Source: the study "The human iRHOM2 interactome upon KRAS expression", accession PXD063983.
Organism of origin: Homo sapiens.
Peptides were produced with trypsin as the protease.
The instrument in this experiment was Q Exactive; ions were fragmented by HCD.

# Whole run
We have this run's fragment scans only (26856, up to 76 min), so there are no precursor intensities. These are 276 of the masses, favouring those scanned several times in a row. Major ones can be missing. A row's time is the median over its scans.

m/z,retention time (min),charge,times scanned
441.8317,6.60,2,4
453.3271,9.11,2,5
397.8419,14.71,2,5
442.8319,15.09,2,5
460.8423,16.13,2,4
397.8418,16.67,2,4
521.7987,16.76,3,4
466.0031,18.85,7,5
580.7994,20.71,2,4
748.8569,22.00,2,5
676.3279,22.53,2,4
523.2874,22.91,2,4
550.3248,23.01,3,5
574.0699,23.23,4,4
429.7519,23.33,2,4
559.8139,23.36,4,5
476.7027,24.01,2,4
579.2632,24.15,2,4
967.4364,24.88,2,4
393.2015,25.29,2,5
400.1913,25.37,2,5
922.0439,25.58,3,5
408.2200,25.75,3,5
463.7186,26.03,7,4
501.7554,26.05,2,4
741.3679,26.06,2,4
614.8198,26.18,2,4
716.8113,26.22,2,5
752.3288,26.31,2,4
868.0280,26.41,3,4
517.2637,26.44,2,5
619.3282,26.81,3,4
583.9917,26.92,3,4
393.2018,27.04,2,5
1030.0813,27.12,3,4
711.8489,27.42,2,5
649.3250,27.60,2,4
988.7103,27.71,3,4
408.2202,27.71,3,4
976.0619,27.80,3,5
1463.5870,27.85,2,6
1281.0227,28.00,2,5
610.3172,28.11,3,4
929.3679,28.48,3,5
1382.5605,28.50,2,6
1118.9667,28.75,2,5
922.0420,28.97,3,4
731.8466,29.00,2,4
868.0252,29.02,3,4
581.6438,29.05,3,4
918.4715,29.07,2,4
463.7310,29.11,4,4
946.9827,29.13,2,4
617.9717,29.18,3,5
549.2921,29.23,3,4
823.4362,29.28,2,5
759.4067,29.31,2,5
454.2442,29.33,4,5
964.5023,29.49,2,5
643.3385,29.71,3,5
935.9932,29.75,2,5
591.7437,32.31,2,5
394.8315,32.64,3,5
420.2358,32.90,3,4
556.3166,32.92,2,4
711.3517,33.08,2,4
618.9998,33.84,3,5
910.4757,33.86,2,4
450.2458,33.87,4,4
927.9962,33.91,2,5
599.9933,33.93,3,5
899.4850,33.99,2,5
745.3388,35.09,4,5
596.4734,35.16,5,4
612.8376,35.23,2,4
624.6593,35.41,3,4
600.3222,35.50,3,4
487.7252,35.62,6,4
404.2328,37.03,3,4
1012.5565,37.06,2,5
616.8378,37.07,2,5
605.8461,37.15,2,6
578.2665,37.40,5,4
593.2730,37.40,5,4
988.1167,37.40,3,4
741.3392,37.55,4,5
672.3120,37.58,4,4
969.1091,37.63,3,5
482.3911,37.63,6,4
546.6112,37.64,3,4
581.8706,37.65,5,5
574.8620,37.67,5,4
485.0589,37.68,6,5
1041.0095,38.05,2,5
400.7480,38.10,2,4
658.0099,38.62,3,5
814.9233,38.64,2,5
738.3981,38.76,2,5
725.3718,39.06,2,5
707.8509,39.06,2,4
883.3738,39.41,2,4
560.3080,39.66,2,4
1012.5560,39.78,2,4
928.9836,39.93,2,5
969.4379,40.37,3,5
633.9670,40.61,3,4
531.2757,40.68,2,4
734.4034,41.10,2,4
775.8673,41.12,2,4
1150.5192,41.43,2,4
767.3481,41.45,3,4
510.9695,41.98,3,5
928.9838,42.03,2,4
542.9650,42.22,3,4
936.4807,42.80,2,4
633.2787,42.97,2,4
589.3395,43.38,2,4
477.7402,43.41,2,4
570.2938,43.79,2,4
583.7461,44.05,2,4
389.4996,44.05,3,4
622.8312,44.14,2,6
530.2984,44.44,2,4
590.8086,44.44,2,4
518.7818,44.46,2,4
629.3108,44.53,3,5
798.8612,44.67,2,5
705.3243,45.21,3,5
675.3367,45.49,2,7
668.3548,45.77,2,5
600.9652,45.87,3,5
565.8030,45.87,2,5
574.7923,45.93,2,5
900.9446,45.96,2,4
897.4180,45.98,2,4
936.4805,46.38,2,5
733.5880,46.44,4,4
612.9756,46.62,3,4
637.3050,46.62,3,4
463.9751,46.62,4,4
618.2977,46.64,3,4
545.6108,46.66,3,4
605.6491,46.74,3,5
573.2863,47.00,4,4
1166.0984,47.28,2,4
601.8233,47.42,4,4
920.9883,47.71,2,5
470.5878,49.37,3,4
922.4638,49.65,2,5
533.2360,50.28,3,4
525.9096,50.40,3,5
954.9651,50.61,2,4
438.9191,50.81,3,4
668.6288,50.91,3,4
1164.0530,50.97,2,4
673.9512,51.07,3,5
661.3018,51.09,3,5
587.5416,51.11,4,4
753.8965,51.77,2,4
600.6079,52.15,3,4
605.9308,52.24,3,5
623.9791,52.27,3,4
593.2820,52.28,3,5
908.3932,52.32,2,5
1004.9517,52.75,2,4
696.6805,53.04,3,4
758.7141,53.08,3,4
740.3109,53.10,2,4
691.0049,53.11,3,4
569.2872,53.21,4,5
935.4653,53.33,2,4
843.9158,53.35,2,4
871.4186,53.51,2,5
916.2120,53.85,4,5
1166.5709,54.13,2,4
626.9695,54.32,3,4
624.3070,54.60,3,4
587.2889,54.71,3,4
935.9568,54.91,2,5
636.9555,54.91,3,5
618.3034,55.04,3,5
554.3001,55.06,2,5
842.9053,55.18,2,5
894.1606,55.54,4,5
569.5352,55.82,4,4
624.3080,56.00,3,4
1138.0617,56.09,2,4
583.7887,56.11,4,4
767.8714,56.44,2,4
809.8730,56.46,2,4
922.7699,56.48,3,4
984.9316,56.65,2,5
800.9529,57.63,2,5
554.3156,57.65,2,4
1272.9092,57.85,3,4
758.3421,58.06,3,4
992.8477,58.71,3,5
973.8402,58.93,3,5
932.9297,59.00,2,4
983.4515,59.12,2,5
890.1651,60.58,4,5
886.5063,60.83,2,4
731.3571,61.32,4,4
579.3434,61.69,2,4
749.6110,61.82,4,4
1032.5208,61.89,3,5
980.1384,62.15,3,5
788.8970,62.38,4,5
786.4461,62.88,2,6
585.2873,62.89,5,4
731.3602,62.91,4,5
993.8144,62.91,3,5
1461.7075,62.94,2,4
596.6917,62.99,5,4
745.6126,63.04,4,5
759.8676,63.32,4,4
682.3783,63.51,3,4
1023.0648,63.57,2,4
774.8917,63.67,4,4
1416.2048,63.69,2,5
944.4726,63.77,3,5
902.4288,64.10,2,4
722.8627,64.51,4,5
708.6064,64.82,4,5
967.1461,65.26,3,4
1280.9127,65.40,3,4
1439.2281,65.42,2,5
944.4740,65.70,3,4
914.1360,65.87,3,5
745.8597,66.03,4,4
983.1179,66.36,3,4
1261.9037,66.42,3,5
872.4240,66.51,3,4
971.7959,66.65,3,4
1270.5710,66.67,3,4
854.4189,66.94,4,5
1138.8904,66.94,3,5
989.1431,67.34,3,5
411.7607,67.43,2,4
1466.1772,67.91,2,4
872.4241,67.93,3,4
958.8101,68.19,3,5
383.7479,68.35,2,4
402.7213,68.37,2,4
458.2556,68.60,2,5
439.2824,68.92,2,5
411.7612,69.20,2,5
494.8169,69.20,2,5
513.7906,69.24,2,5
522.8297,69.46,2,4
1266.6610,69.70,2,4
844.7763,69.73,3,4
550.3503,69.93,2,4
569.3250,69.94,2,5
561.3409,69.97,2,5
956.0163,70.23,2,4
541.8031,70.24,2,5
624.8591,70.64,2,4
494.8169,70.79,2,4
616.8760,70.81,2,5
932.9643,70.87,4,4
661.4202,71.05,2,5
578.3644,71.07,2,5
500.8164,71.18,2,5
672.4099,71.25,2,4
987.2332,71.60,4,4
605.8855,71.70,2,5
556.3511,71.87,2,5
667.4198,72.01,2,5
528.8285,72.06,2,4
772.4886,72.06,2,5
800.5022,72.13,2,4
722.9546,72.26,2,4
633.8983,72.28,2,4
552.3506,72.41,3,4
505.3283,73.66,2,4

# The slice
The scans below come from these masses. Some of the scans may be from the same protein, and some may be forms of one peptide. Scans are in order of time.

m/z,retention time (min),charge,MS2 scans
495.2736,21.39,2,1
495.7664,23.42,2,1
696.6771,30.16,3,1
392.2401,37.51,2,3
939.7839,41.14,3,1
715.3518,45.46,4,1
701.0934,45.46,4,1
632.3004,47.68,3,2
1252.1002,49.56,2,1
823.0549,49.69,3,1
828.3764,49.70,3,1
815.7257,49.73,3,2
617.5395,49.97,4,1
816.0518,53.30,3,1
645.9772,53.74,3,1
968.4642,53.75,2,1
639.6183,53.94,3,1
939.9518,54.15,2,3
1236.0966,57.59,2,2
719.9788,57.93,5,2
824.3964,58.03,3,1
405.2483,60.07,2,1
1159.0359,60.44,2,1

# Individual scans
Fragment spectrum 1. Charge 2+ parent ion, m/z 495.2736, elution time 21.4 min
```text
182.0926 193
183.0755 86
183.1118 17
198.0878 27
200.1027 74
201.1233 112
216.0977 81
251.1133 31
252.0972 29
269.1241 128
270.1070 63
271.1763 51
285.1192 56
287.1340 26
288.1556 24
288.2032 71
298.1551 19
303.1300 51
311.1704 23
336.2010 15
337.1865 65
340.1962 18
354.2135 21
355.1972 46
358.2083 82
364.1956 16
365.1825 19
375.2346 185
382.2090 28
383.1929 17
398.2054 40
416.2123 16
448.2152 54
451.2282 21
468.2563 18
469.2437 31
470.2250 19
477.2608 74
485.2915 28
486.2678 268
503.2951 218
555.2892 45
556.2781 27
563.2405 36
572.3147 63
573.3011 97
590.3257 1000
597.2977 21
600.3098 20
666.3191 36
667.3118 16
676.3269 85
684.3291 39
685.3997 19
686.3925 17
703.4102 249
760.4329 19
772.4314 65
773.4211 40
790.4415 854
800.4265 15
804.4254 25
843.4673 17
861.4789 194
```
Peptide call: QASLSQSIR (confidence 0.99)
From: Inactive rhomboid protein 2 (RHBDF2, Q6PJF5)
Annotation: [(288.2032, "y2"), (375.2346, "y3"), (503.2951, "y4"), (590.3257, "y5"), (703.4102, "y6"), (790.4415, "y7"), (861.4789, "y8"), (200.1027, "b2"), (287.1340, "b3"), (271.1763, "y2-NH3"), (358.2083, "y3-NH3"), (572.3147, "y5-H2O"), (573.3011, "y5-NH3"), (685.3997, "y6-H2O"), (772.4314, "y7-H2O"), (773.4211, "y7-NH3"), (843.4673, "y8-H2O"), (182.0926, "b2-H2O"), (183.0755, "b2-NH3"), (269.1241, "b3-H2O"), (270.1070, "b3-NH3"), (382.2090, "b4-H2O"), (383.1929, "b4-NH3"), (469.2437, "b5-H2O"), (470.2250, "b5-NH3"), (597.2977, "b6-H2O"), (684.3291, "b7-H2O"), (486.2678, "precursor-H2O²⁺"), (183.1118, "int SL-H2O"), (198.0878, "int SQ-H2O"), (201.1233, "int SL"), (216.0977, "int SQ"), (285.1192, "int SQS-H2O"), (288.1556, "int SLS"), (303.1300, "int SQS"), (416.2123, "int SLSQ")]
Looks chimeric with: WKIDGSER, 2+, precursor 495.76. Ions: y4 448.2152, y5 563.2405, b5 600.3098, y6 676.3269, y7 804.4254

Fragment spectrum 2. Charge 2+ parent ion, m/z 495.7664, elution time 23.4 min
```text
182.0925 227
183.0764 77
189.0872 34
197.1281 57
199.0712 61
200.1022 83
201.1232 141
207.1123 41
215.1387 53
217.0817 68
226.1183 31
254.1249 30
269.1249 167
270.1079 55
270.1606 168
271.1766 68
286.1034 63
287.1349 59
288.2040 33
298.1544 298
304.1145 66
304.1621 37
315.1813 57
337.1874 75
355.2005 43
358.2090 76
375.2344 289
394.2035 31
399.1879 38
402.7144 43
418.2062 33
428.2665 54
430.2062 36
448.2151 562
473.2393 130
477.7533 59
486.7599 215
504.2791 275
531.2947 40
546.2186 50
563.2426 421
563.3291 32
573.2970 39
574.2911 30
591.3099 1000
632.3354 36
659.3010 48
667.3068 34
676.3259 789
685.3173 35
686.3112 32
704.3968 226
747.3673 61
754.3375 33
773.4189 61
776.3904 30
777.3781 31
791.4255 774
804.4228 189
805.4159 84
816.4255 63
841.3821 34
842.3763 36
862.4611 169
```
Against scan 1, this peptide measures about 0.99 Da heavier. The peaks in common include that scan's b2, b3, y2 and y3. Shifted by that mass: scan 1's y4 to 504.2791, y5 to 591.3099, y6 to 704.3968, y7 to 791.4255, y8 to 862.4611.
Peptide call: QASLSQ[+0.9840]SIR (confidence 0.99)
From: Inactive rhomboid protein 2 (RHBDF2, Q6PJF5)
Annotation: [(288.2040, "y2"), (375.2344, "y3"), (504.2791, "y4"), (591.3099, "y5"), (704.3968, "y6"), (791.4255, "y7"), (862.4611, "y8"), (200.1022, "b2"), (287.1349, "b3"), (271.1766, "y2-NH3"), (358.2090, "y3-NH3"), (573.2970, "y5-H2O"), (574.2911, "y5-NH3"), (773.4189, "y7-H2O"), (182.0925, "b2-H2O"), (183.0764, "b2-NH3"), (269.1249, "b3-H2O"), (270.1079, "b3-NH3"), (685.3173, "b7-H2O"), (486.7599, "precursor-H2O²⁺"), (189.0872, "int SQ[+0.9840]-CO"), (199.0712, "int SQ[+0.9840]-H2O"), (201.1232, "int SL"), (217.0817, "int SQ[+0.9840]"), (286.1034, "int SQ[+0.9840]S-H2O"), (304.1145, "int SQ[+0.9840]S")]

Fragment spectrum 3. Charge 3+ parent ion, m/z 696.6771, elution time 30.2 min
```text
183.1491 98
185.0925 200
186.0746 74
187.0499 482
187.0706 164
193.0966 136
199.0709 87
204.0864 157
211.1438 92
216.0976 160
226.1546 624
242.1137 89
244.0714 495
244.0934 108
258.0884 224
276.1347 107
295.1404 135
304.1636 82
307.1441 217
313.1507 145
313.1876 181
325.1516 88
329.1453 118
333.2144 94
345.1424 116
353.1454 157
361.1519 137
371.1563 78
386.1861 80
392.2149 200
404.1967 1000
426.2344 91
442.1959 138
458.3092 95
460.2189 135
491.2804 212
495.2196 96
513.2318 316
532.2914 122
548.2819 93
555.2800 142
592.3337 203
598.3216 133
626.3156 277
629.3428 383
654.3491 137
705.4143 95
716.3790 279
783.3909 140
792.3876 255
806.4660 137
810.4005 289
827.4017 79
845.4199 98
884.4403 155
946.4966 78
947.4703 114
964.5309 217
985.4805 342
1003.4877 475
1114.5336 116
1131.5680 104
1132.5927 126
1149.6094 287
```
Peptide call: LPSQEAPSFQGTESPKPC[+57.0215]K (confidence 0.99)
From: Inactive rhomboid protein 2 (RHBDF2, Q6PJF5)
Annotation: [(307.1441, "y2"), (404.1967, "y3"), (532.2914, "y4"), (629.3428, "y5"), (716.3790, "y6"), (845.4199, "y7"), (1003.4877, "y9"), (211.1438, "b2"), (426.2344, "b4"), (555.2800, "b5"), (626.3156, "b6"), (810.4005, "b8"), (386.1861, "y3-H2O"), (827.4017, "y7-H2O"), (985.4805, "y9-H2O"), (792.3876, "b8-H2O"), (183.1491, "a2"), (598.3216, "a6"), (295.1404, "int PSQ-H2O"), (313.1507, "int PSQ"), (313.1876, "int SPK"), (329.1453, "int QEA"), (345.1424, "int SQE"), (442.1959, "int PSQE"), (460.2189, "int PSFQ"), (513.2318, "int PSQEA")]

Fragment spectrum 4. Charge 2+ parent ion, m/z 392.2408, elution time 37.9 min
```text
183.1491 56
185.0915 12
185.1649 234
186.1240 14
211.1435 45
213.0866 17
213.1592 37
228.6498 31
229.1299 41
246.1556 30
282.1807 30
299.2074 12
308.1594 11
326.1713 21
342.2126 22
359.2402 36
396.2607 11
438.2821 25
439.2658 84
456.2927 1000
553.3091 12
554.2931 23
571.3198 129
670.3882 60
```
Peptide call: IVDPLAR (confidence 0.99)
From: Inactive rhomboid protein 2 (RHBDF2, Q6PJF5)
Annotation: [(246.1556, "y2"), (359.2402, "y3"), (456.2927, "y4"), (228.6498, "y4²⁺"), (571.3198, "y5"), (670.3882, "y6"), (213.1592, "b2"), (229.1299, "y2-NH3"), (342.2126, "y3-NH3"), (438.2821, "y4-H2O"), (439.2658, "y4-NH3"), (553.3091, "y5-H2O"), (554.2931, "y5-NH3"), (185.1649, "a2"), (183.1491, "int PL-CO"), (185.0915, "int DP-CO"), (211.1435, "int PL"), (213.0866, "int DP"), (282.1807, "int PLA"), (326.1713, "int DPL")]

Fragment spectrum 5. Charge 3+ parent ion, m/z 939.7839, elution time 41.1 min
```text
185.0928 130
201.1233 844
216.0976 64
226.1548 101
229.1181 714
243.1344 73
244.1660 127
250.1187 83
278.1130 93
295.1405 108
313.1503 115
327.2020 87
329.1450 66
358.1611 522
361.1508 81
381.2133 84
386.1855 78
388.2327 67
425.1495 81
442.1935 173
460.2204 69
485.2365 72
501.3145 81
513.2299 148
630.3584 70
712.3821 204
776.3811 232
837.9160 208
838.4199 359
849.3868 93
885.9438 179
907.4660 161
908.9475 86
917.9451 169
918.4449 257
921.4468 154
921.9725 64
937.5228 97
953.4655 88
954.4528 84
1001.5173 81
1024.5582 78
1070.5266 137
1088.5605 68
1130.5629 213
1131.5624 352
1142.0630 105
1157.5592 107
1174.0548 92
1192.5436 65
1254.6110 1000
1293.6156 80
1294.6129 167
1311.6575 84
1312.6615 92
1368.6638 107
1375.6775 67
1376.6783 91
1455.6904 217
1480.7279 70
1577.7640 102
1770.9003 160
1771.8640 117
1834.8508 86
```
Peptide call: DLELPSQEAPSFQGTESPKPC[+57.0215]KM[+15.9949]PK (confidence 0.90)
From: Inactive rhomboid protein 2 (RHBDF2, Q6PJF5)
Annotation: [(244.1660, "y2"), (776.3811, "y6"), (1001.5173, "y8"), (1088.5605, "y9"), (1375.6775, "y12"), (917.9451, "y16²⁺"), (953.4655, "y17²⁺"), (1174.0548, "y21²⁺"), (229.1181, "b2"), (358.1611, "b3"), (226.1548, "y2-H2O"), (327.2020, "y3-CH4SO"), (712.3821, "y6-CH4SO"), (937.5228, "y8-CH4SO"), (1024.5582, "y9-CH4SO"), (885.9438, "y16-CH4SO²⁺"), (908.9475, "y16-H2O²⁺"), (1142.0630, "y21-CH4SO²⁺"), (201.1233, "a2"), (295.1405, "int PSQ-H2O"), (313.1503, "int PSQ"), (329.1450, "int QEA"), (386.1855, "int KPC[+57.0215]"), (442.1935, "int PSQE"), (460.2204, "int PSFQ"), (513.2299, "int PSQEA"), (918.4449, "y16²⁺+i"), (1376.6783, "y12+i")]

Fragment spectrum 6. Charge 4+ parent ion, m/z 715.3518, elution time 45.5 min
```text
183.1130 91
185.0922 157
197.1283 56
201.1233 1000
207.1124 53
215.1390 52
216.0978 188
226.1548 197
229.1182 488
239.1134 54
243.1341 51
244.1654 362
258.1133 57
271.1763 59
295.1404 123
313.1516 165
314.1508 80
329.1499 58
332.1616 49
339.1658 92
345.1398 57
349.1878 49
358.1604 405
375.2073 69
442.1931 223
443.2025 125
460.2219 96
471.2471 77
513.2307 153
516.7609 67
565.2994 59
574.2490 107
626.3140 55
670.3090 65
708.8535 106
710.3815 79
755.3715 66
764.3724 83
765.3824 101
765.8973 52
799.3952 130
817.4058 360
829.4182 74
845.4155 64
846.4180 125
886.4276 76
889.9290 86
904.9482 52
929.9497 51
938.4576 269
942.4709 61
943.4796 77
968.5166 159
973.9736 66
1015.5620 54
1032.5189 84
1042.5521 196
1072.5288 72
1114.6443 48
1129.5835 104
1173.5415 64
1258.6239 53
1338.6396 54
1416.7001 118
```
Compared with scan 5, the neutral mass is about 41.05 Da heavier. Shared peaks include that scan's b2, b3 and y2. Shifted by that mass, divided by the ion's charge: that scan's y8 to 1042.5521, y9 to 1129.5835, y12 to 1416.7001, y16²⁺ to 938.4576, y17²⁺ to 973.9736.
Peptide call: DLELPSQEAPSFQGTESPKPC[+57.0215]K[+57.0215]MPK (confidence 0.70)
From: Inactive rhomboid protein 2 (RHBDF2, Q6PJF5), if the peptide is right
Annotation: [(244.1654, "y2"), (375.2073, "y3"), (817.4058, "y6"), (1042.5521, "y8"), (1129.5835, "y9"), (565.2994, "y9²⁺"), (1258.6239, "y10"), (1416.7001, "y12"), (708.8535, "y12²⁺"), (846.4180, "y14²⁺"), (889.9290, "y15²⁺"), (938.4576, "y16²⁺"), (973.9736, "y17²⁺"), (764.3724, "y20³⁺"), (229.1182, "b2"), (358.1604, "b3"), (471.2471, "b4"), (226.1548, "y2-H2O"), (929.9497, "y16-NH3²⁺"), (765.3824, "b7-H2O"), (201.1233, "a2"), (185.0922, "int PS"), (215.1390, "int LE-CO"), (216.0978, "int SQ"), (243.1341, "int LE"), (295.1404, "int PSQ-H2O"), (313.1516, "int PSQ"), (314.1508, "int PSF-H2O"), (332.1616, "int PSF"), (345.1398, "int SQE"), (442.1931, "int PSQE"), (460.2219, "int PSFQ"), (513.2307, "int PSQEA"), (574.2490, "int PC[+57.0215]K[+57.0215]M"), (799.3952, "int PKPC[+57.0215]K[+57.0215]M")]

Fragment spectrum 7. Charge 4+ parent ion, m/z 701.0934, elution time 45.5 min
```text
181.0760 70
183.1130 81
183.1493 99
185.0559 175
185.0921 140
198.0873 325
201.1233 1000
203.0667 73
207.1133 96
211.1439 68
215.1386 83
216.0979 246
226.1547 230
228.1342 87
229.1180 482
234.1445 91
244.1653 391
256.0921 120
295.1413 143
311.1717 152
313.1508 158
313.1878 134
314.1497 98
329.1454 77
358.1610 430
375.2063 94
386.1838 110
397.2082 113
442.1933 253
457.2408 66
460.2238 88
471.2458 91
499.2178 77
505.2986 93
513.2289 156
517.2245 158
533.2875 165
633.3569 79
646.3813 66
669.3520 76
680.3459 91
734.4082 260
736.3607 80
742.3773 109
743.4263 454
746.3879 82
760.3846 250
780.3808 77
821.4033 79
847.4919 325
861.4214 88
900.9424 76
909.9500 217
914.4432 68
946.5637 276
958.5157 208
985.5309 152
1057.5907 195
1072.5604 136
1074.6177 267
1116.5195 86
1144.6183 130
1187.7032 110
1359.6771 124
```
Compared with scan 5, the neutral mass is about 15.99 Da lighter. The peaks in common include scan 5's b2, b3 and y2. Shifted by that mass, divided by the ion's charge: scan 5's y6 to 760.3846, y8 to 985.5309, y9 to 1072.5604, y12 to 1359.6771, y16²⁺ to 909.9500.
Peptide call: DLELPSQEAPSFQGTESPKPC[+57.0215]KMPK (confidence 0.90)
From: Inactive rhomboid protein 2 (RHBDF2, Q6PJF5)
Annotation: [(244.1653, "y2"), (375.2063, "y3"), (760.3846, "y6"), (985.5309, "y8"), (1072.5604, "y9"), (1359.6771, "y12"), (680.3459, "y12²⁺"), (861.4214, "y15²⁺"), (909.9500, "y16²⁺"), (229.1180, "b2"), (358.1610, "b3"), (471.2458, "b4"), (226.1547, "y2-H2O"), (900.9424, "y16-H2O²⁺"), (201.1233, "a2"), (295.1413, "int PSQ-H2O"), (313.1508, "int PSQ"), (313.1878, "int SPK"), (329.1454, "int QEA"), (386.1838, "int KPC[+57.0215]"), (442.1933, "int PSQE"), (513.2289, "int PSQEA"), (517.2245, "int PC[+57.0215]KM"), (742.3773, "int PKPC[+57.0215]KM")]

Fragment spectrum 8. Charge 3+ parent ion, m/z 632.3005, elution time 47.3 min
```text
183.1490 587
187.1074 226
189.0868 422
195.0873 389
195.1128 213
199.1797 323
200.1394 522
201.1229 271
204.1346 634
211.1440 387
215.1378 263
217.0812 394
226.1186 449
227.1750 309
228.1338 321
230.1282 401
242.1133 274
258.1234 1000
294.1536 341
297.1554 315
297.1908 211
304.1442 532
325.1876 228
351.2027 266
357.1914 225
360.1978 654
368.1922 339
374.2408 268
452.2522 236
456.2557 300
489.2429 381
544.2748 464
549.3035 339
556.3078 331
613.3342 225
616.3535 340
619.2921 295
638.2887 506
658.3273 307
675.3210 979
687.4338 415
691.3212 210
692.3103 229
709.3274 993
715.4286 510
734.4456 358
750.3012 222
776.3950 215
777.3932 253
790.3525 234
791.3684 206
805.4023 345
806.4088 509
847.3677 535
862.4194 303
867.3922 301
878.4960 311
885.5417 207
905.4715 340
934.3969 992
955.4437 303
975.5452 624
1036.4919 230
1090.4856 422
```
Peptide call: KGAAQW[+15.9949]FGVSGDWEGQR (confidence 0.90)
From: Inactive rhomboid protein 2 (RHBDF2, Q6PJF5)
Annotation: [(360.1978, "y3"), (489.2429, "y4"), (675.3210, "y5"), (790.3525, "y6"), (847.3677, "y7"), (934.3969, "y8"), (1090.4856, "y10"), (619.2921, "y11²⁺"), (456.2557, "b5"), (658.3273, "b6"), (805.4023, "b7"), (862.4194, "b8"), (544.2748, "b11-H2O²⁺")]

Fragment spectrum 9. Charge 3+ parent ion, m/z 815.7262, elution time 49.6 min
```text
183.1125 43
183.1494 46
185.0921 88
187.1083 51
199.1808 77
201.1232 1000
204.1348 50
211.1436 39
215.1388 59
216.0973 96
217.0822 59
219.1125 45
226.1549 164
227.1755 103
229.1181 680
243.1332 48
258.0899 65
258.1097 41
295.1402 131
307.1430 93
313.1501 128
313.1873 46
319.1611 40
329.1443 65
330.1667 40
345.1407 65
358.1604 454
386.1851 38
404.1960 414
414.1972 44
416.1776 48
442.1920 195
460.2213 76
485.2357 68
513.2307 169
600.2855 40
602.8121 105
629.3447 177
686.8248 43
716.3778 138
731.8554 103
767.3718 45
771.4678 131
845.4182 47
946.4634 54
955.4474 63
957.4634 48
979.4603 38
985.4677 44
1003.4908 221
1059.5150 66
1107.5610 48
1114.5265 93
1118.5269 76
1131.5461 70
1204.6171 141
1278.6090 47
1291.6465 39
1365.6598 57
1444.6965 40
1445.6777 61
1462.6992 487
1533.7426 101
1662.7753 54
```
Compared with scan 7, this peptide measures about 356.19 Da lighter. The peaks in common include that scan's b2 and b3. Shifted by that mass, divided by the ion's charge: that scan's y6 to 404.1960 (y3 here), y8 to 629.3447 (y5 here), y9 to 716.3778 (y6 here), y12 to 1003.4908 (y9 here), y16²⁺ to 731.8554 (y13²⁺ here).
Peptide call: DLELPSQEAPSFQGTESPKPC[+57.0215]K (confidence 0.99)
From: Inactive rhomboid protein 2 (RHBDF2, Q6PJF5)
Annotation: [(307.1430, "y2"), (404.1960, "y3"), (629.3447, "y5"), (716.3778, "y6"), (845.4182, "y7"), (946.4634, "y8"), (1003.4908, "y9"), (1131.5461, "y10"), (1278.6090, "y11"), (1462.6992, "y13"), (731.8554, "y13²⁺"), (1533.7426, "y14"), (767.3718, "y14²⁺"), (1662.7753, "y15"), (229.1181, "b2"), (358.1604, "b3"), (386.1851, "y3-H2O"), (985.4677, "y9-H2O"), (1114.5265, "y10-NH3"), (1444.6965, "y13-H2O"), (1445.6777, "y13-NH3"), (979.4603, "y18-NH3²⁺"), (201.1232, "a2"), (330.1667, "a3"), (183.1494, "int LP-CO"), (185.0921, "int PS"), (211.1436, "int LP"), (215.1388, "int LE-CO"), (216.0973, "int SQ"), (217.0822, "int ES"), (226.1549, "int PK"), (243.1332, "int LE"), (258.0899, "int PC[+57.0215]"), (258.1097, "int QE"), (295.1402, "int PSQ-H2O"), (313.1501, "int PSQ"), (313.1873, "int SPK"), (329.1443, "int QEA"), (345.1407, "int SQE"), (416.1776, "int SQEA"), (442.1920, "int PSQE"), (460.2213, "int PSFQ"), (513.2307, "int PSQEA")]

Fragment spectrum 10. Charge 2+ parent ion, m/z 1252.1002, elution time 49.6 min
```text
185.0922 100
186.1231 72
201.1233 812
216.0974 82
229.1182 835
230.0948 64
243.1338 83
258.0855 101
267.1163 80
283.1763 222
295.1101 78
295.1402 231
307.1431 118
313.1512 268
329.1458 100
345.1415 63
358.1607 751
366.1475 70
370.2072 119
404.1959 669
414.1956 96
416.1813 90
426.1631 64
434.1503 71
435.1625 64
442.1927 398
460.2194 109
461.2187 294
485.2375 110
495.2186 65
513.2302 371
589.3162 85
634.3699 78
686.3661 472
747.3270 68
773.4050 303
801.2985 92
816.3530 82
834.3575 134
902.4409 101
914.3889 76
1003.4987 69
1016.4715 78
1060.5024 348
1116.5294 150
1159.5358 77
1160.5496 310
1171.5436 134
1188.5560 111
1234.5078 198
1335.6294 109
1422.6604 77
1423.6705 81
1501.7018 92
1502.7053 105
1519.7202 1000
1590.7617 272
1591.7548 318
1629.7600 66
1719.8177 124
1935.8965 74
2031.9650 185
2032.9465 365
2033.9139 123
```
Peptide call: DLELPSQEAPSFQGTESPK[+58.0055]PC[+57.0215]K (confidence 0.30)
From: Inactive rhomboid protein 2 (RHBDF2, Q6PJF5), if the peptide is right
Annotation: [(307.1431, "y2"), (404.1959, "y3"), (1423.6705, "y12"), (1591.7548, "y14"), (1935.8965, "y17"), (2032.9465, "y18"), (229.1182, "b2"), (358.1607, "b3"), (1171.5436, "y10-H2O"), (1502.7053, "y13-H2O"), (201.1233, "a2"), (295.1402, "int PSQ-H2O"), (313.1512, "int PSQ"), (329.1458, "int QEA"), (345.1415, "int SQE"), (416.1813, "int SQEA"), (442.1927, "int PSQE"), (460.2194, "int PSFQ"), (513.2302, "int PSQEA")]

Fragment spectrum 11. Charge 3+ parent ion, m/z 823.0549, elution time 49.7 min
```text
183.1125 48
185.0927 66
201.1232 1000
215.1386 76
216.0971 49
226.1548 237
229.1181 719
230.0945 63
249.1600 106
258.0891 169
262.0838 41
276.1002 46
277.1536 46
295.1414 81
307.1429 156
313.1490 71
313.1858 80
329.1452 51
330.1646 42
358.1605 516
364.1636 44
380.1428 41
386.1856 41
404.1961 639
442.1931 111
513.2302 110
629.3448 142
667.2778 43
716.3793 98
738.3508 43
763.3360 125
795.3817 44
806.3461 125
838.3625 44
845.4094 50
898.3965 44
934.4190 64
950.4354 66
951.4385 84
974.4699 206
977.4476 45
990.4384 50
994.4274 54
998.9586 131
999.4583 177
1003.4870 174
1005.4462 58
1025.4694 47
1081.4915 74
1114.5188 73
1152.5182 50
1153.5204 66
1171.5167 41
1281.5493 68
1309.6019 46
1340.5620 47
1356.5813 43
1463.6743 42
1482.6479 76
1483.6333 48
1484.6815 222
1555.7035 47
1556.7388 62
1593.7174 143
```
Against scan 9, this peptide measures about 21.99 Da heavier. The peaks in common include scan 9's b2, b3, y2, y3, y5 and y6. Moved by the same mass: scan 9's y9 to 1025.4694, y10 to 1153.5204, y13 to 1484.6815, y14 to 1555.7035.
Peptide call: DLELPSQEAPSFQGTESPKPC[+57.0215]K with a sodium ion in place of a proton (+21.982 Da) (unlocalised) (confidence 0.90)
From: Inactive rhomboid protein 2 (RHBDF2, Q6PJF5)
Annotation: [(307.1429, "y2"), (404.1961, "y3"), (629.3448, "y5"), (716.3793, "y6"), (1025.4694, "y9"), (1153.5204, "y10"), (1484.6815, "y13"), (1555.7035, "y14"), (950.4354, "y17²⁺"), (998.9586, "y18²⁺"), (229.1181, "b2"), (358.1605, "b3"), (386.1856, "y3-H2O"), (898.3965, "y16-NH3²⁺"), (990.4384, "y18-NH3²⁺"), (1152.5182, "b21-NH3²⁺"), (201.1232, "a2"), (330.1646, "a3"), (185.0927, "int PS"), (216.0971, "int SQ"), (226.1548, "int PK"), (230.0945, "int PC[+57.0215]-CO"), (258.0891, "int PC[+57.0215]"), (295.1414, "int PSQ-H2O"), (313.1490, "int PSQ"), (313.1858, "int SPK"), (329.1452, "int QEA"), (442.1931, "int PSQE"), (513.2302, "int PSQEA"), (999.4583, "y18²⁺+i")]

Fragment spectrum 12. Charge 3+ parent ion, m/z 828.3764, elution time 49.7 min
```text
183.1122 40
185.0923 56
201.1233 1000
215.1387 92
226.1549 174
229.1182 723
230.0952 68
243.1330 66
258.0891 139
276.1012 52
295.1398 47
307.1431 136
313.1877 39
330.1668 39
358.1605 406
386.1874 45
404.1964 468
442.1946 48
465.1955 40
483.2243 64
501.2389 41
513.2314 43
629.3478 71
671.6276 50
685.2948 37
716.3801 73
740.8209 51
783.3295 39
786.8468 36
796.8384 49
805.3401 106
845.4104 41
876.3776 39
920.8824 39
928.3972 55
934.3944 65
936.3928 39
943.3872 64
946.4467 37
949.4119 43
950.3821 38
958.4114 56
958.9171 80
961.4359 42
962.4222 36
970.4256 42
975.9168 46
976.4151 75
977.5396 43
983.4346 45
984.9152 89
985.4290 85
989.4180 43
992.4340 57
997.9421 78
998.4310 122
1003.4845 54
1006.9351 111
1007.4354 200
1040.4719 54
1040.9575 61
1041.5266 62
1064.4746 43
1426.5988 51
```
Compared with scan 9, the neutral mass is about 37.95 Da heavier. Recurring here: scan 9's b2, b3, y2, y3, y5, y6, y7 and y9.
Peptide call: DLELPSQEAPSFQGTESPKPC[+57.0215]K with a calcium ion in place of two protons (+37.947 Da) (unlocalised) (confidence 0.90)
From: Inactive rhomboid protein 2 (RHBDF2, Q6PJF5)
Annotation: [(307.1431, "y2"), (404.1964, "y3"), (629.3478, "y5"), (716.3801, "y6"), (845.4104, "y7"), (1003.4845, "y9"), (958.4114, "y17²⁺"), (1006.9351, "y18²⁺"), (229.1182, "b2"), (358.1605, "b3"), (950.3821, "b8"), (1040.4719, "b19²⁺"), (386.1874, "y3-H2O"), (949.4119, "y17-H2O²⁺"), (997.9421, "y18-H2O²⁺"), (998.4310, "y18-NH3²⁺"), (201.1233, "a2"), (330.1668, "a3"), (185.0923, "int PS"), (215.1387, "int LE-CO"), (226.1549, "int PK"), (230.0952, "int PC[+57.0215]-CO"), (243.1330, "int LE"), (258.0891, "int PC[+57.0215]"), (313.1877, "int SPK"), (958.9171, "y17²⁺+i"), (1007.4354, "y18²⁺+i")]

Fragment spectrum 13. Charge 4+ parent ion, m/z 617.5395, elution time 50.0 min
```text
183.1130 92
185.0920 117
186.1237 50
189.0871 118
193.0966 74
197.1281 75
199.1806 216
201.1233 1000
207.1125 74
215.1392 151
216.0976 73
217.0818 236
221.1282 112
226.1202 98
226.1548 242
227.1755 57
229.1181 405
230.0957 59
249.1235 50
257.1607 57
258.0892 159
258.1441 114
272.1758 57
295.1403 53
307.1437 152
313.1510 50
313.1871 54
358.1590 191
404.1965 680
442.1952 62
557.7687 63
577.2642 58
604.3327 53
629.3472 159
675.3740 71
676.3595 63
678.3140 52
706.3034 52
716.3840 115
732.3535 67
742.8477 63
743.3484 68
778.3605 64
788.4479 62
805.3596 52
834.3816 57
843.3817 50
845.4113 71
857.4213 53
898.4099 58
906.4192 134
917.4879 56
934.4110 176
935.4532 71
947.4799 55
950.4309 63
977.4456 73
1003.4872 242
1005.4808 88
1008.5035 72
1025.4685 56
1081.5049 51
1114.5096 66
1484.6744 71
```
Peptide call: not identified

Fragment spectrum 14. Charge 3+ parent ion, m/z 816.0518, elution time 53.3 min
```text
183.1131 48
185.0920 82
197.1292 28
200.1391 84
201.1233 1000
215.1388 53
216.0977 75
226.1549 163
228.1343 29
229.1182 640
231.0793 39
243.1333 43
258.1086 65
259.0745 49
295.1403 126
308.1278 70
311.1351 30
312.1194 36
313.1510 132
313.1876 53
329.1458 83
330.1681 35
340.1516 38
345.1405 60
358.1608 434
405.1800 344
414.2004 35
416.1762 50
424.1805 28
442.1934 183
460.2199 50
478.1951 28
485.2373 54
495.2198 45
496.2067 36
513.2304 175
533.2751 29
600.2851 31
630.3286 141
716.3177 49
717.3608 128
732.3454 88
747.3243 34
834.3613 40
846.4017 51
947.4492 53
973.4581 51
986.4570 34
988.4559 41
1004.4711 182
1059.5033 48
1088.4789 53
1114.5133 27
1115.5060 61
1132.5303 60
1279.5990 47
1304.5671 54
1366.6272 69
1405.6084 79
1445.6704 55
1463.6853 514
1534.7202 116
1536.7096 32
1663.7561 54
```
Peptide call: unassigned

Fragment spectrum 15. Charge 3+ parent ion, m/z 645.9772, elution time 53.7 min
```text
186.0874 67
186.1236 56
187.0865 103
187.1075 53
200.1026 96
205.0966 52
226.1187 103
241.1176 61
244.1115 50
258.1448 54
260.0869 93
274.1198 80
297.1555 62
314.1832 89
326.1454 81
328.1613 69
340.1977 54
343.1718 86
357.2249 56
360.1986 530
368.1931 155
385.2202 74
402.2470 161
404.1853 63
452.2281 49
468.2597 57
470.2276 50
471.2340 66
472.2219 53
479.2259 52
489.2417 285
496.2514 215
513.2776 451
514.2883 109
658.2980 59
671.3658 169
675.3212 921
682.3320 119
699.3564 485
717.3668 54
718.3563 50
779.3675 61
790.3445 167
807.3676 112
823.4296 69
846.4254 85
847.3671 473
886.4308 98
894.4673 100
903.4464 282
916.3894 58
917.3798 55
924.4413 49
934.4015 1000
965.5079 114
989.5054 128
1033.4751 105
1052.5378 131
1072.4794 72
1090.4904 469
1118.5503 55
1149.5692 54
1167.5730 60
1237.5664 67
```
Against scan 8, this peptide measures about 41.03 Da heavier. The peaks in common include scan 8's y3, y4, y5, y6, y7, y8 and y10. Shifted by that mass: that scan's b6 to 699.3564, b7 to 846.4254, b8 to 903.4464.
Peptide call: [+57.0215]-KGAAQWFGVSGDWEGQR (confidence 0.60) / K[+57.0215]GAAQWFGVSGDWEGQR (confidence 0.15)
Positional isomers that this scan does not fully resolve.
From: Inactive rhomboid protein 2 (RHBDF2, Q6PJF5), if the peptide is right
Annotation (top candidate): [(360.1986, "y3"), (489.2417, "y4"), (675.3212, "y5"), (790.3445, "y6"), (847.3671, "y7"), (934.4015, "y8"), (1033.4751, "y9"), (1090.4904, "y10"), (1237.5664, "y11"), (186.1236, "b1"), (314.1832, "b3"), (385.2202, "b4"), (513.2776, "b5"), (699.3564, "b6"), (846.4254, "b7"), (903.4464, "b8"), (452.2281, "b8²⁺"), (343.1718, "y3-NH3"), (471.2340, "y4-H2O"), (658.2980, "y5-NH3"), (916.3894, "y8-H2O"), (917.3798, "y8-NH3"), (1072.4794, "y10-H2O"), (226.1187, "b2-NH3"), (297.1555, "b3-NH3"), (368.1931, "b4-NH3"), (496.2514, "b5-NH3"), (682.3320, "b6-NH3"), (357.2249, "a4"), (671.3658, "a6"), (186.0874, "int GQ"), (187.1075, "int VS"), (200.1026, "int AQ"), (205.0966, "int FG"), (260.0869, "int SGD"), (328.1613, "int GAAQ")]

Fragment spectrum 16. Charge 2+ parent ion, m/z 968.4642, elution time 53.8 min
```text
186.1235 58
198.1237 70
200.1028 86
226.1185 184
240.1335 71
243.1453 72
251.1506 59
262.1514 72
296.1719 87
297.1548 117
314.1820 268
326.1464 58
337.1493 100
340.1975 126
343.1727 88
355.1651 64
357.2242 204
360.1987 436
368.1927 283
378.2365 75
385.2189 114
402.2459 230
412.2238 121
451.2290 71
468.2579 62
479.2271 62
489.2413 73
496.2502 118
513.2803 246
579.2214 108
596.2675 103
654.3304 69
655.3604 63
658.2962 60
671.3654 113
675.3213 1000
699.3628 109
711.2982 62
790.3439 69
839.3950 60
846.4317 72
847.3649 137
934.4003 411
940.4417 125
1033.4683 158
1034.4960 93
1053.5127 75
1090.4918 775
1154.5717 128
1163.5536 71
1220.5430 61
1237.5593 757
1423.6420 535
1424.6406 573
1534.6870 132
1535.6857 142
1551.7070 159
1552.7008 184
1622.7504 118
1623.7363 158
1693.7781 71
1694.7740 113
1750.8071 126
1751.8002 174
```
Compared with scan 8, the neutral mass is about 41.03 Da heavier. The peaks in common include that scan's y3, y4, y5, y6, y7, y8 and y10. Moved by the same mass: that scan's b6 to 699.3628, b7 to 846.4317.
Peptide call: [+57.0215]-KGAAQWFGVSGDWEGQR (confidence 0.85)
From: Inactive rhomboid protein 2 (RHBDF2, Q6PJF5)
Annotation: [(360.1987, "y3"), (489.2413, "y4"), (675.3213, "y5"), (790.3439, "y6"), (847.3649, "y7"), (934.4003, "y8"), (1033.4683, "y9"), (1090.4918, "y10"), (1237.5593, "y11"), (1423.6420, "y12"), (1551.7070, "y13"), (1622.7504, "y14"), (1693.7781, "y15"), (1750.8071, "y16"), (186.1235, "b1"), (243.1453, "b2"), (314.1820, "b3"), (385.2189, "b4"), (513.2803, "b5"), (699.3628, "b6"), (846.4317, "b7"), (343.1727, "y3-NH3"), (658.2962, "y5-NH3"), (1220.5430, "y11-NH3"), (1534.6870, "y13-NH3"), (226.1185, "b2-NH3"), (296.1719, "b3-H2O"), (297.1548, "b3-NH3"), (368.1927, "b4-NH3"), (496.2502, "b5-NH3"), (357.2242, "a4"), (671.3654, "a6"), (200.1028, "int AQ"), (1424.6406, "y12+i"), (1535.6857, "y13-NH3+i"), (1552.7008, "y13+i"), (1694.7740, "y15+i"), (1751.8002, "y16+i")]

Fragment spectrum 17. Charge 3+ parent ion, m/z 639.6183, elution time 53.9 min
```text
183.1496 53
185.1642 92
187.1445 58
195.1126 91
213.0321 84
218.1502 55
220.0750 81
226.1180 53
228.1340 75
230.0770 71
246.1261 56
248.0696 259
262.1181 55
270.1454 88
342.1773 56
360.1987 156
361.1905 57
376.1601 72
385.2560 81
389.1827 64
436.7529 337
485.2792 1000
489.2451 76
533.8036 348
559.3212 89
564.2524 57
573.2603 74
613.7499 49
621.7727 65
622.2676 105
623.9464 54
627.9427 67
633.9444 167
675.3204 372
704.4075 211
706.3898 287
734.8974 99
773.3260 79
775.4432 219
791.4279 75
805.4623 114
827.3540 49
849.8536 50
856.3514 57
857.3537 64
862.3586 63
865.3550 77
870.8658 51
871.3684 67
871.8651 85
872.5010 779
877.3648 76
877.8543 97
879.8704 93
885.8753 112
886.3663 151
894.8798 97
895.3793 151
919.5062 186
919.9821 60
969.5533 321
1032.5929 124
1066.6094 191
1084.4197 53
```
Peptide call: none found

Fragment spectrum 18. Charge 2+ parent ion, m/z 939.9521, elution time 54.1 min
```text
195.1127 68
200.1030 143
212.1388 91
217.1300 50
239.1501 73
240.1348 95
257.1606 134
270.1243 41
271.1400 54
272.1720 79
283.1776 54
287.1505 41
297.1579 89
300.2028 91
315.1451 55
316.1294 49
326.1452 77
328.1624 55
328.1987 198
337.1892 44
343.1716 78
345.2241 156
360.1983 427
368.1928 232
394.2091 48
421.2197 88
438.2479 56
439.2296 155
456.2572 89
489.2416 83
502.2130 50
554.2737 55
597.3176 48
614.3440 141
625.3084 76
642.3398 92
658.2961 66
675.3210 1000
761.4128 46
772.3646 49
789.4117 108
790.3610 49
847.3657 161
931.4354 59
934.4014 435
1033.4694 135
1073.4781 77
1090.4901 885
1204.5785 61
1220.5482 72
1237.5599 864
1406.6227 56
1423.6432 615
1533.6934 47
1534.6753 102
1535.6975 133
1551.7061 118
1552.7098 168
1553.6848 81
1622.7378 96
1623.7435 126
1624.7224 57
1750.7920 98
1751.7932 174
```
Against scan 16, the neutral mass is about 57.02 Da lighter. Shared peaks include that scan's y8, y9, y10, y11, y12, y13, y14 and y16. Shifted by that mass: scan 16's b3 to 257.1606, b4 to 328.1987, b5 to 456.2572, b6 to 642.3398, b7 to 789.4117.
Peptide call: KGAAQWFGVSGDWEGQR (confidence 0.99)
From: Inactive rhomboid protein 2 (RHBDF2, Q6PJF5)
Annotation: [(360.1983, "y3"), (489.2416, "y4"), (675.3210, "y5"), (847.3657, "y7"), (934.4014, "y8"), (1033.4694, "y9"), (1090.4901, "y10"), (1237.5599, "y11"), (1423.6432, "y12"), (1551.7061, "y13"), (1622.7378, "y14"), (1750.7920, "y16"), (257.1606, "b3"), (328.1987, "b4"), (456.2572, "b5"), (642.3398, "b6"), (789.4117, "b7"), (1204.5785, "b12"), (343.1716, "y3-NH3"), (658.2961, "y5-NH3"), (1406.6227, "y12-NH3"), (1533.6934, "y13-H2O"), (1534.6753, "y13-NH3"), (239.1501, "b3-H2O"), (240.1348, "b3-NH3"), (438.2479, "b5-H2O"), (439.2296, "b5-NH3"), (625.3084, "b6-NH3"), (300.2028, "a4"), (614.3440, "a6"), (761.4128, "a7"), (931.4354, "precursor-NH3²⁺"), (200.1030, "int AQ"), (271.1400, "int AAQ"), (287.1505, "int QW-CO"), (315.1451, "int QW"), (316.1294, "int WE"), (328.1624, "int GAAQ"), (1552.7098, "y13+i"), (1623.7435, "y14+i"), (1751.7932, "y16+i")]

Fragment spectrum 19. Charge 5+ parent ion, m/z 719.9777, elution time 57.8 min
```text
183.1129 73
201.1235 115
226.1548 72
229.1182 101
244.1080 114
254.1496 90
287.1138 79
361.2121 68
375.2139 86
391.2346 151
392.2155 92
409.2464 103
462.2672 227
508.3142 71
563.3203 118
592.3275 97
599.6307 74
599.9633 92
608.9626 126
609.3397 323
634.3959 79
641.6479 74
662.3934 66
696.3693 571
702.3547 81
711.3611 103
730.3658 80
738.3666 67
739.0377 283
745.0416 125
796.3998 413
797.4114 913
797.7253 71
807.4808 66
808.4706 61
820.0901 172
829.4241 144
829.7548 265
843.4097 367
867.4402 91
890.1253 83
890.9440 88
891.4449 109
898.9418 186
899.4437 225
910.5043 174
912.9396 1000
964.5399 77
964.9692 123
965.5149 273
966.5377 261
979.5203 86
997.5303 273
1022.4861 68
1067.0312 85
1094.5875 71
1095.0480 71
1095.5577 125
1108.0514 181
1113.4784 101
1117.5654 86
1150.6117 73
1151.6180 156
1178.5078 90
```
Peptide call: AFRHPEEMDRPHAPHPPLTP[+15.9949]GVLSLTSFTSVR (confidence 0.25) / AFRHPEEM[+15.9949]DRPHAPHPPLTPGVLSLTSFTSVR (confidence 0.10)
Positional isomers that this scan does not fully resolve.
From: Inactive rhomboid protein 2 (RHBDF2, Q6PJF5), if the peptide is right
Annotation (top candidate): [(462.2672, "y4"), (609.3397, "y5"), (696.3693, "y6"), (797.4114, "y7"), (910.5043, "y8"), (997.5303, "y9"), (375.2139, "b3"), (738.3666, "b6"), (1113.4784, "b9"), (796.3998, "b21³⁺"), (979.5203, "y9-H2O"), (409.2464, "int PPLT")]

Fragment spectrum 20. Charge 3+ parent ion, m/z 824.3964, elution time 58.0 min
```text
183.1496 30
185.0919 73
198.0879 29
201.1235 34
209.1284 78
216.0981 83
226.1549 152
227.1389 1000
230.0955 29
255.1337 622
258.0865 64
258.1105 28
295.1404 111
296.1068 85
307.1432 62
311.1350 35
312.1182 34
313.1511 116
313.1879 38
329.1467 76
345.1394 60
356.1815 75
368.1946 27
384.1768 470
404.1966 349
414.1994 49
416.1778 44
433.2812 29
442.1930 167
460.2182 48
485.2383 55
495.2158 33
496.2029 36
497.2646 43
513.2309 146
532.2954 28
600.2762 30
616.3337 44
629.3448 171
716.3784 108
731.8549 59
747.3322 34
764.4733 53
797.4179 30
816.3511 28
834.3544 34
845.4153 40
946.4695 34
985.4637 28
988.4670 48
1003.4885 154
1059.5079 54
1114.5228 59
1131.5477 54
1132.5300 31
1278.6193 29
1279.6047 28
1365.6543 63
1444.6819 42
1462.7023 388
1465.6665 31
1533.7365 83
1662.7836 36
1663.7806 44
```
Against scan 9, the neutral mass is about 26.01 Da heavier. Shared peaks include that scan's y8, y9, y10, y11, y13, y13²⁺, y14 and y15. Moved by the same mass: that scan's b2 to 255.1337, b3 to 384.1768.
Peptide call: [+26.0157]-DLELPSQEAPSFQGTESPKPC[+57.0215]K (confidence 0.85)
From: Inactive rhomboid protein 2 (RHBDF2, Q6PJF5)
Annotation: [(307.1432, "y2"), (404.1966, "y3"), (532.2954, "y4"), (629.3448, "y5"), (716.3784, "y6"), (845.4153, "y7"), (946.4695, "y8"), (1003.4885, "y9"), (1131.5477, "y10"), (1278.6193, "y11"), (1365.6543, "y12"), (1462.7023, "y13"), (731.8549, "y13²⁺"), (1533.7365, "y14"), (1662.7836, "y15"), (255.1337, "b2"), (384.1768, "b3"), (497.2646, "b4"), (1114.5228, "y10-NH3"), (1444.6819, "y13-H2O"), (227.1389, "a2"), (356.1815, "a3"), (185.0919, "int PS"), (198.0879, "int SQ-H2O"), (216.0981, "int SQ"), (226.1549, "int PK"), (258.1105, "int QE"), (295.1404, "int PSQ-H2O"), (311.1350, "int QEA-H2O"), (313.1511, "int PSQ"), (313.1879, "int SPK"), (329.1467, "int QEA"), (345.1394, "int SQE"), (416.1778, "int SQEA"), (442.1930, "int PSQE"), (460.2182, "int PSFQ"), (513.2309, "int PSQEA"), (1663.7806, "y15+i")]

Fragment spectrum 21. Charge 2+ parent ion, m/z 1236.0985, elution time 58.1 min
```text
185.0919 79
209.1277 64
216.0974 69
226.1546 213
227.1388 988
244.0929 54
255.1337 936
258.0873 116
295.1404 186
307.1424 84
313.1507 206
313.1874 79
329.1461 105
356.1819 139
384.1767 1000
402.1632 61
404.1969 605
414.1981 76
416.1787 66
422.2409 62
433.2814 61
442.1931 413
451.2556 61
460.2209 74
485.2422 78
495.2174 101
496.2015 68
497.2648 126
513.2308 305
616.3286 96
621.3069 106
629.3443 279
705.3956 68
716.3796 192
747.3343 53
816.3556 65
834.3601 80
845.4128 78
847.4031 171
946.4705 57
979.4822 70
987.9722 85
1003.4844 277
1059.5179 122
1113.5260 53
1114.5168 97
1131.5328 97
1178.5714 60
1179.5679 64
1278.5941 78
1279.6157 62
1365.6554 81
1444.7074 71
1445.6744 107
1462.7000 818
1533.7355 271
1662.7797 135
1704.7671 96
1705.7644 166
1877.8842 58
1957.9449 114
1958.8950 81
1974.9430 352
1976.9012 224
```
The same neutral mass as scan 20, at another charge and at about the same time. Shared peaks include scan 20's y8, y9, y10, y11, y12, y13, y14 and y15.
Peptide call: [+26.0157]-DLELPSQEAPSFQGTESPKPC[+57.0215]K (confidence 0.85)
From: Inactive rhomboid protein 2 (RHBDF2, Q6PJF5)
Annotation: [(307.1424, "y2"), (404.1969, "y3"), (629.3443, "y5"), (716.3796, "y6"), (845.4128, "y7"), (946.4705, "y8"), (1003.4844, "y9"), (1131.5328, "y10"), (1278.5941, "y11"), (1365.6554, "y12"), (1462.7000, "y13"), (1533.7355, "y14"), (1662.7797, "y15"), (1877.8842, "y17"), (1974.9430, "y18"), (987.9722, "y18²⁺"), (255.1337, "b2"), (384.1767, "b3"), (497.2648, "b4"), (1113.5260, "y10-H2O"), (1114.5168, "y10-NH3"), (1444.7074, "y13-H2O"), (1445.6744, "y13-NH3"), (227.1388, "a2"), (356.1819, "a3"), (185.0919, "int PS"), (216.0974, "int SQ"), (226.1546, "int PK"), (295.1404, "int PSQ-H2O"), (313.1507, "int PSQ"), (313.1874, "int SPK"), (329.1461, "int QEA"), (416.1787, "int SQEA"), (442.1931, "int PSQE"), (460.2209, "int PSFQ"), (513.2308, "int PSQEA")]

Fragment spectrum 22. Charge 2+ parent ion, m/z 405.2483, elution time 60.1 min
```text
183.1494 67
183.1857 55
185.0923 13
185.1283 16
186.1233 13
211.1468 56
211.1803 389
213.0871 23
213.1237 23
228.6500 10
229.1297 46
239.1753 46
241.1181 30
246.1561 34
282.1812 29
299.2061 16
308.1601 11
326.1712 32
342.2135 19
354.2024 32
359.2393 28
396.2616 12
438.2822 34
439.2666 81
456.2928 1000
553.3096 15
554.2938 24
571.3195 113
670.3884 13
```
Relative to scan 4, this peptide measures about 26.01 Da heavier. The peaks in common include scan 4's y2, y3, y4, y4²⁺, y5 and y6. Moved by the same mass: that scan's b2 to 239.1753.
Peptide call: [+26.0157]-IVDPLAR (confidence 0.90)
From: Inactive rhomboid protein 2 (RHBDF2, Q6PJF5)
Annotation: [(246.1561, "y2"), (359.2393, "y3"), (456.2928, "y4"), (228.6500, "y4²⁺"), (571.3195, "y5"), (670.3884, "y6"), (239.1753, "b2"), (354.2024, "b3"), (229.1297, "y2-NH3"), (342.2135, "y3-NH3"), (438.2822, "y4-H2O"), (439.2666, "y4-NH3"), (553.3096, "y5-H2O"), (554.2938, "y5-NH3"), (211.1803, "a2"), (185.0923, "int DP-CO"), (185.1283, "int LA"), (213.0871, "int DP"), (282.1812, "int PLA"), (326.1712, "int DPL")]

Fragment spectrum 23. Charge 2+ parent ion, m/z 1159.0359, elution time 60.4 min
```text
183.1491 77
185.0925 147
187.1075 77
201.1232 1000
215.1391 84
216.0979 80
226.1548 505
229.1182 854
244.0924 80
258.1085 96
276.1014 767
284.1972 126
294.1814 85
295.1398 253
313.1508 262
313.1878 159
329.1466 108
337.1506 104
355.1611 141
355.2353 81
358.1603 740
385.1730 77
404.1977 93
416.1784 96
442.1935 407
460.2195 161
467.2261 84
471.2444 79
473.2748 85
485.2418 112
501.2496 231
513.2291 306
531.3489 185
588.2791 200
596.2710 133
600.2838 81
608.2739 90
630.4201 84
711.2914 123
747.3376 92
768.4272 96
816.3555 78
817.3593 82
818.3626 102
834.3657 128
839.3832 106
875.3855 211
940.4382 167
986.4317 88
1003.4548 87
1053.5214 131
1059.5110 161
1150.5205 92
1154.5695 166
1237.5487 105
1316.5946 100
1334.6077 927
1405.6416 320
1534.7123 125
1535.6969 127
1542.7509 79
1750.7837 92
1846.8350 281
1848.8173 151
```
Relative to scan 9, the neutral mass is about 128.10 Da lighter. Recurring here: that scan's b2 and b3. Moved by the same mass: that scan's y3 to 276.1014 (y2 here), y5 to 501.2496 (y4 here), y6 to 588.2791 (y5 here), y8 to 818.3626 (y7 here), y9 to 875.3855 (y8 here).
Peptide call: DLELPSQEAPSFQGTESPKPC[+57.0215] (confidence 0.99)
From: Inactive rhomboid protein 2 (RHBDF2, Q6PJF5)
Annotation: [(276.1014, "y2"), (404.1977, "y3"), (501.2496, "y4"), (588.2791, "y5"), (818.3626, "y7"), (875.3855, "y8"), (1003.4548, "y9"), (1150.5205, "y10"), (1237.5487, "y11"), (1334.6077, "y12"), (1405.6416, "y13"), (1846.8350, "y17"), (229.1182, "b2"), (358.1603, "b3"), (471.2444, "b4"), (986.4317, "y9-NH3"), (1316.5946, "y12-H2O"), (201.1232, "a2"), (185.0925, "int PS"), (216.0979, "int SQ"), (226.1548, "int PK"), (258.1085, "int QE"), (295.1398, "int PSQ-H2O"), (313.1508, "int PSQ"), (313.1878, "int SPK"), (329.1466, "int QEA"), (385.1730, "int EAPS"), (416.1784, "int SQEA"), (442.1935, "int PSQE"), (460.2195, "int PSFQ"), (513.2291, "int PSQEA")]

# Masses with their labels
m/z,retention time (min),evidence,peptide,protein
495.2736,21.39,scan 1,QASLSQSIR,RHBDF2
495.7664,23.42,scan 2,QASLSQ[+0.9840]SIR,RHBDF2
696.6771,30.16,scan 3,LPSQEAPSFQGTESPKPC[+57.0215]K,RHBDF2
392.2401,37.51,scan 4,IVDPLAR,RHBDF2
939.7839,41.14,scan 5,DLELPSQEAPSFQGTESPKPC[+57.0215]KM[+15.9949]PK,RHBDF2
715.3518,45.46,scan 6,DLELPSQEAPSFQGTESPKPC[+57.0215]K[+57.0215]MPK (uncertain),"RHBDF2, if the peptide is right"
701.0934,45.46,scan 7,DLELPSQEAPSFQGTESPKPC[+57.0215]KMPK,RHBDF2
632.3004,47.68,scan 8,KGAAQW[+15.9949]FGVSGDWEGQR,RHBDF2
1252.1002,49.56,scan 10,DLELPSQEAPSFQGTESPK[+58.0055]PC[+57.0215]K (only a guess),"RHBDF2, if the peptide is right"
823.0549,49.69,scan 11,"DLELPSQEAPSFQGTESPKPC[+57.0215]K plus a sodium ion in place of a proton (+21.982 Da), site not determined",RHBDF2
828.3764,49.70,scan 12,DLELPSQEAPSFQGTESPKPC[+57.0215]K with a calcium ion in place of two protons (+37.947 Da); the site is not settled,RHBDF2
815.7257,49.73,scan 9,DLELPSQEAPSFQGTESPKPC[+57.0215]K,RHBDF2
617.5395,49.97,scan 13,unassigned,-
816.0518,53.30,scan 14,unassigned,-
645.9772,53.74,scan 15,[+57.0215]-KGAAQWFGVSGDWEGQR (uncertain),"RHBDF2, if the peptide is right"
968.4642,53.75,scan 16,[+57.0215]-KGAAQWFGVSGDWEGQR,RHBDF2
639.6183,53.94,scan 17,unassigned,-
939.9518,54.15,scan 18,KGAAQWFGVSGDWEGQR,RHBDF2
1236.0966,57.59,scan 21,[+26.0157]-DLELPSQEAPSFQGTESPKPC[+57.0215]K,RHBDF2
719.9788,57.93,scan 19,AFRHPEEMDRPHAPHPPLTP[+15.9949]GVLSLTSFTSVR (only a guess),"RHBDF2, if the peptide is right"
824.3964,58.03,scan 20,[+26.0157]-DLELPSQEAPSFQGTESPKPC[+57.0215]K,RHBDF2
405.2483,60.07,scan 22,[+26.0157]-IVDPLAR,RHBDF2
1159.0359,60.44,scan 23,DLELPSQEAPSFQGTESPKPC[+57.0215],RHBDF2

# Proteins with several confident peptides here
- Scans 1, 2, 3, 4, 5, 7, 8, 9, 11, 12, 16, 18, 20, 21, 22 and 23: 7 peptides of Inactive rhomboid protein 2 (RHBDF2, Q6PJF5). These scans cover residues 111-136 and 161-192 of its 856 residues. Scans 6, 10, 15 and 19 may belong here too.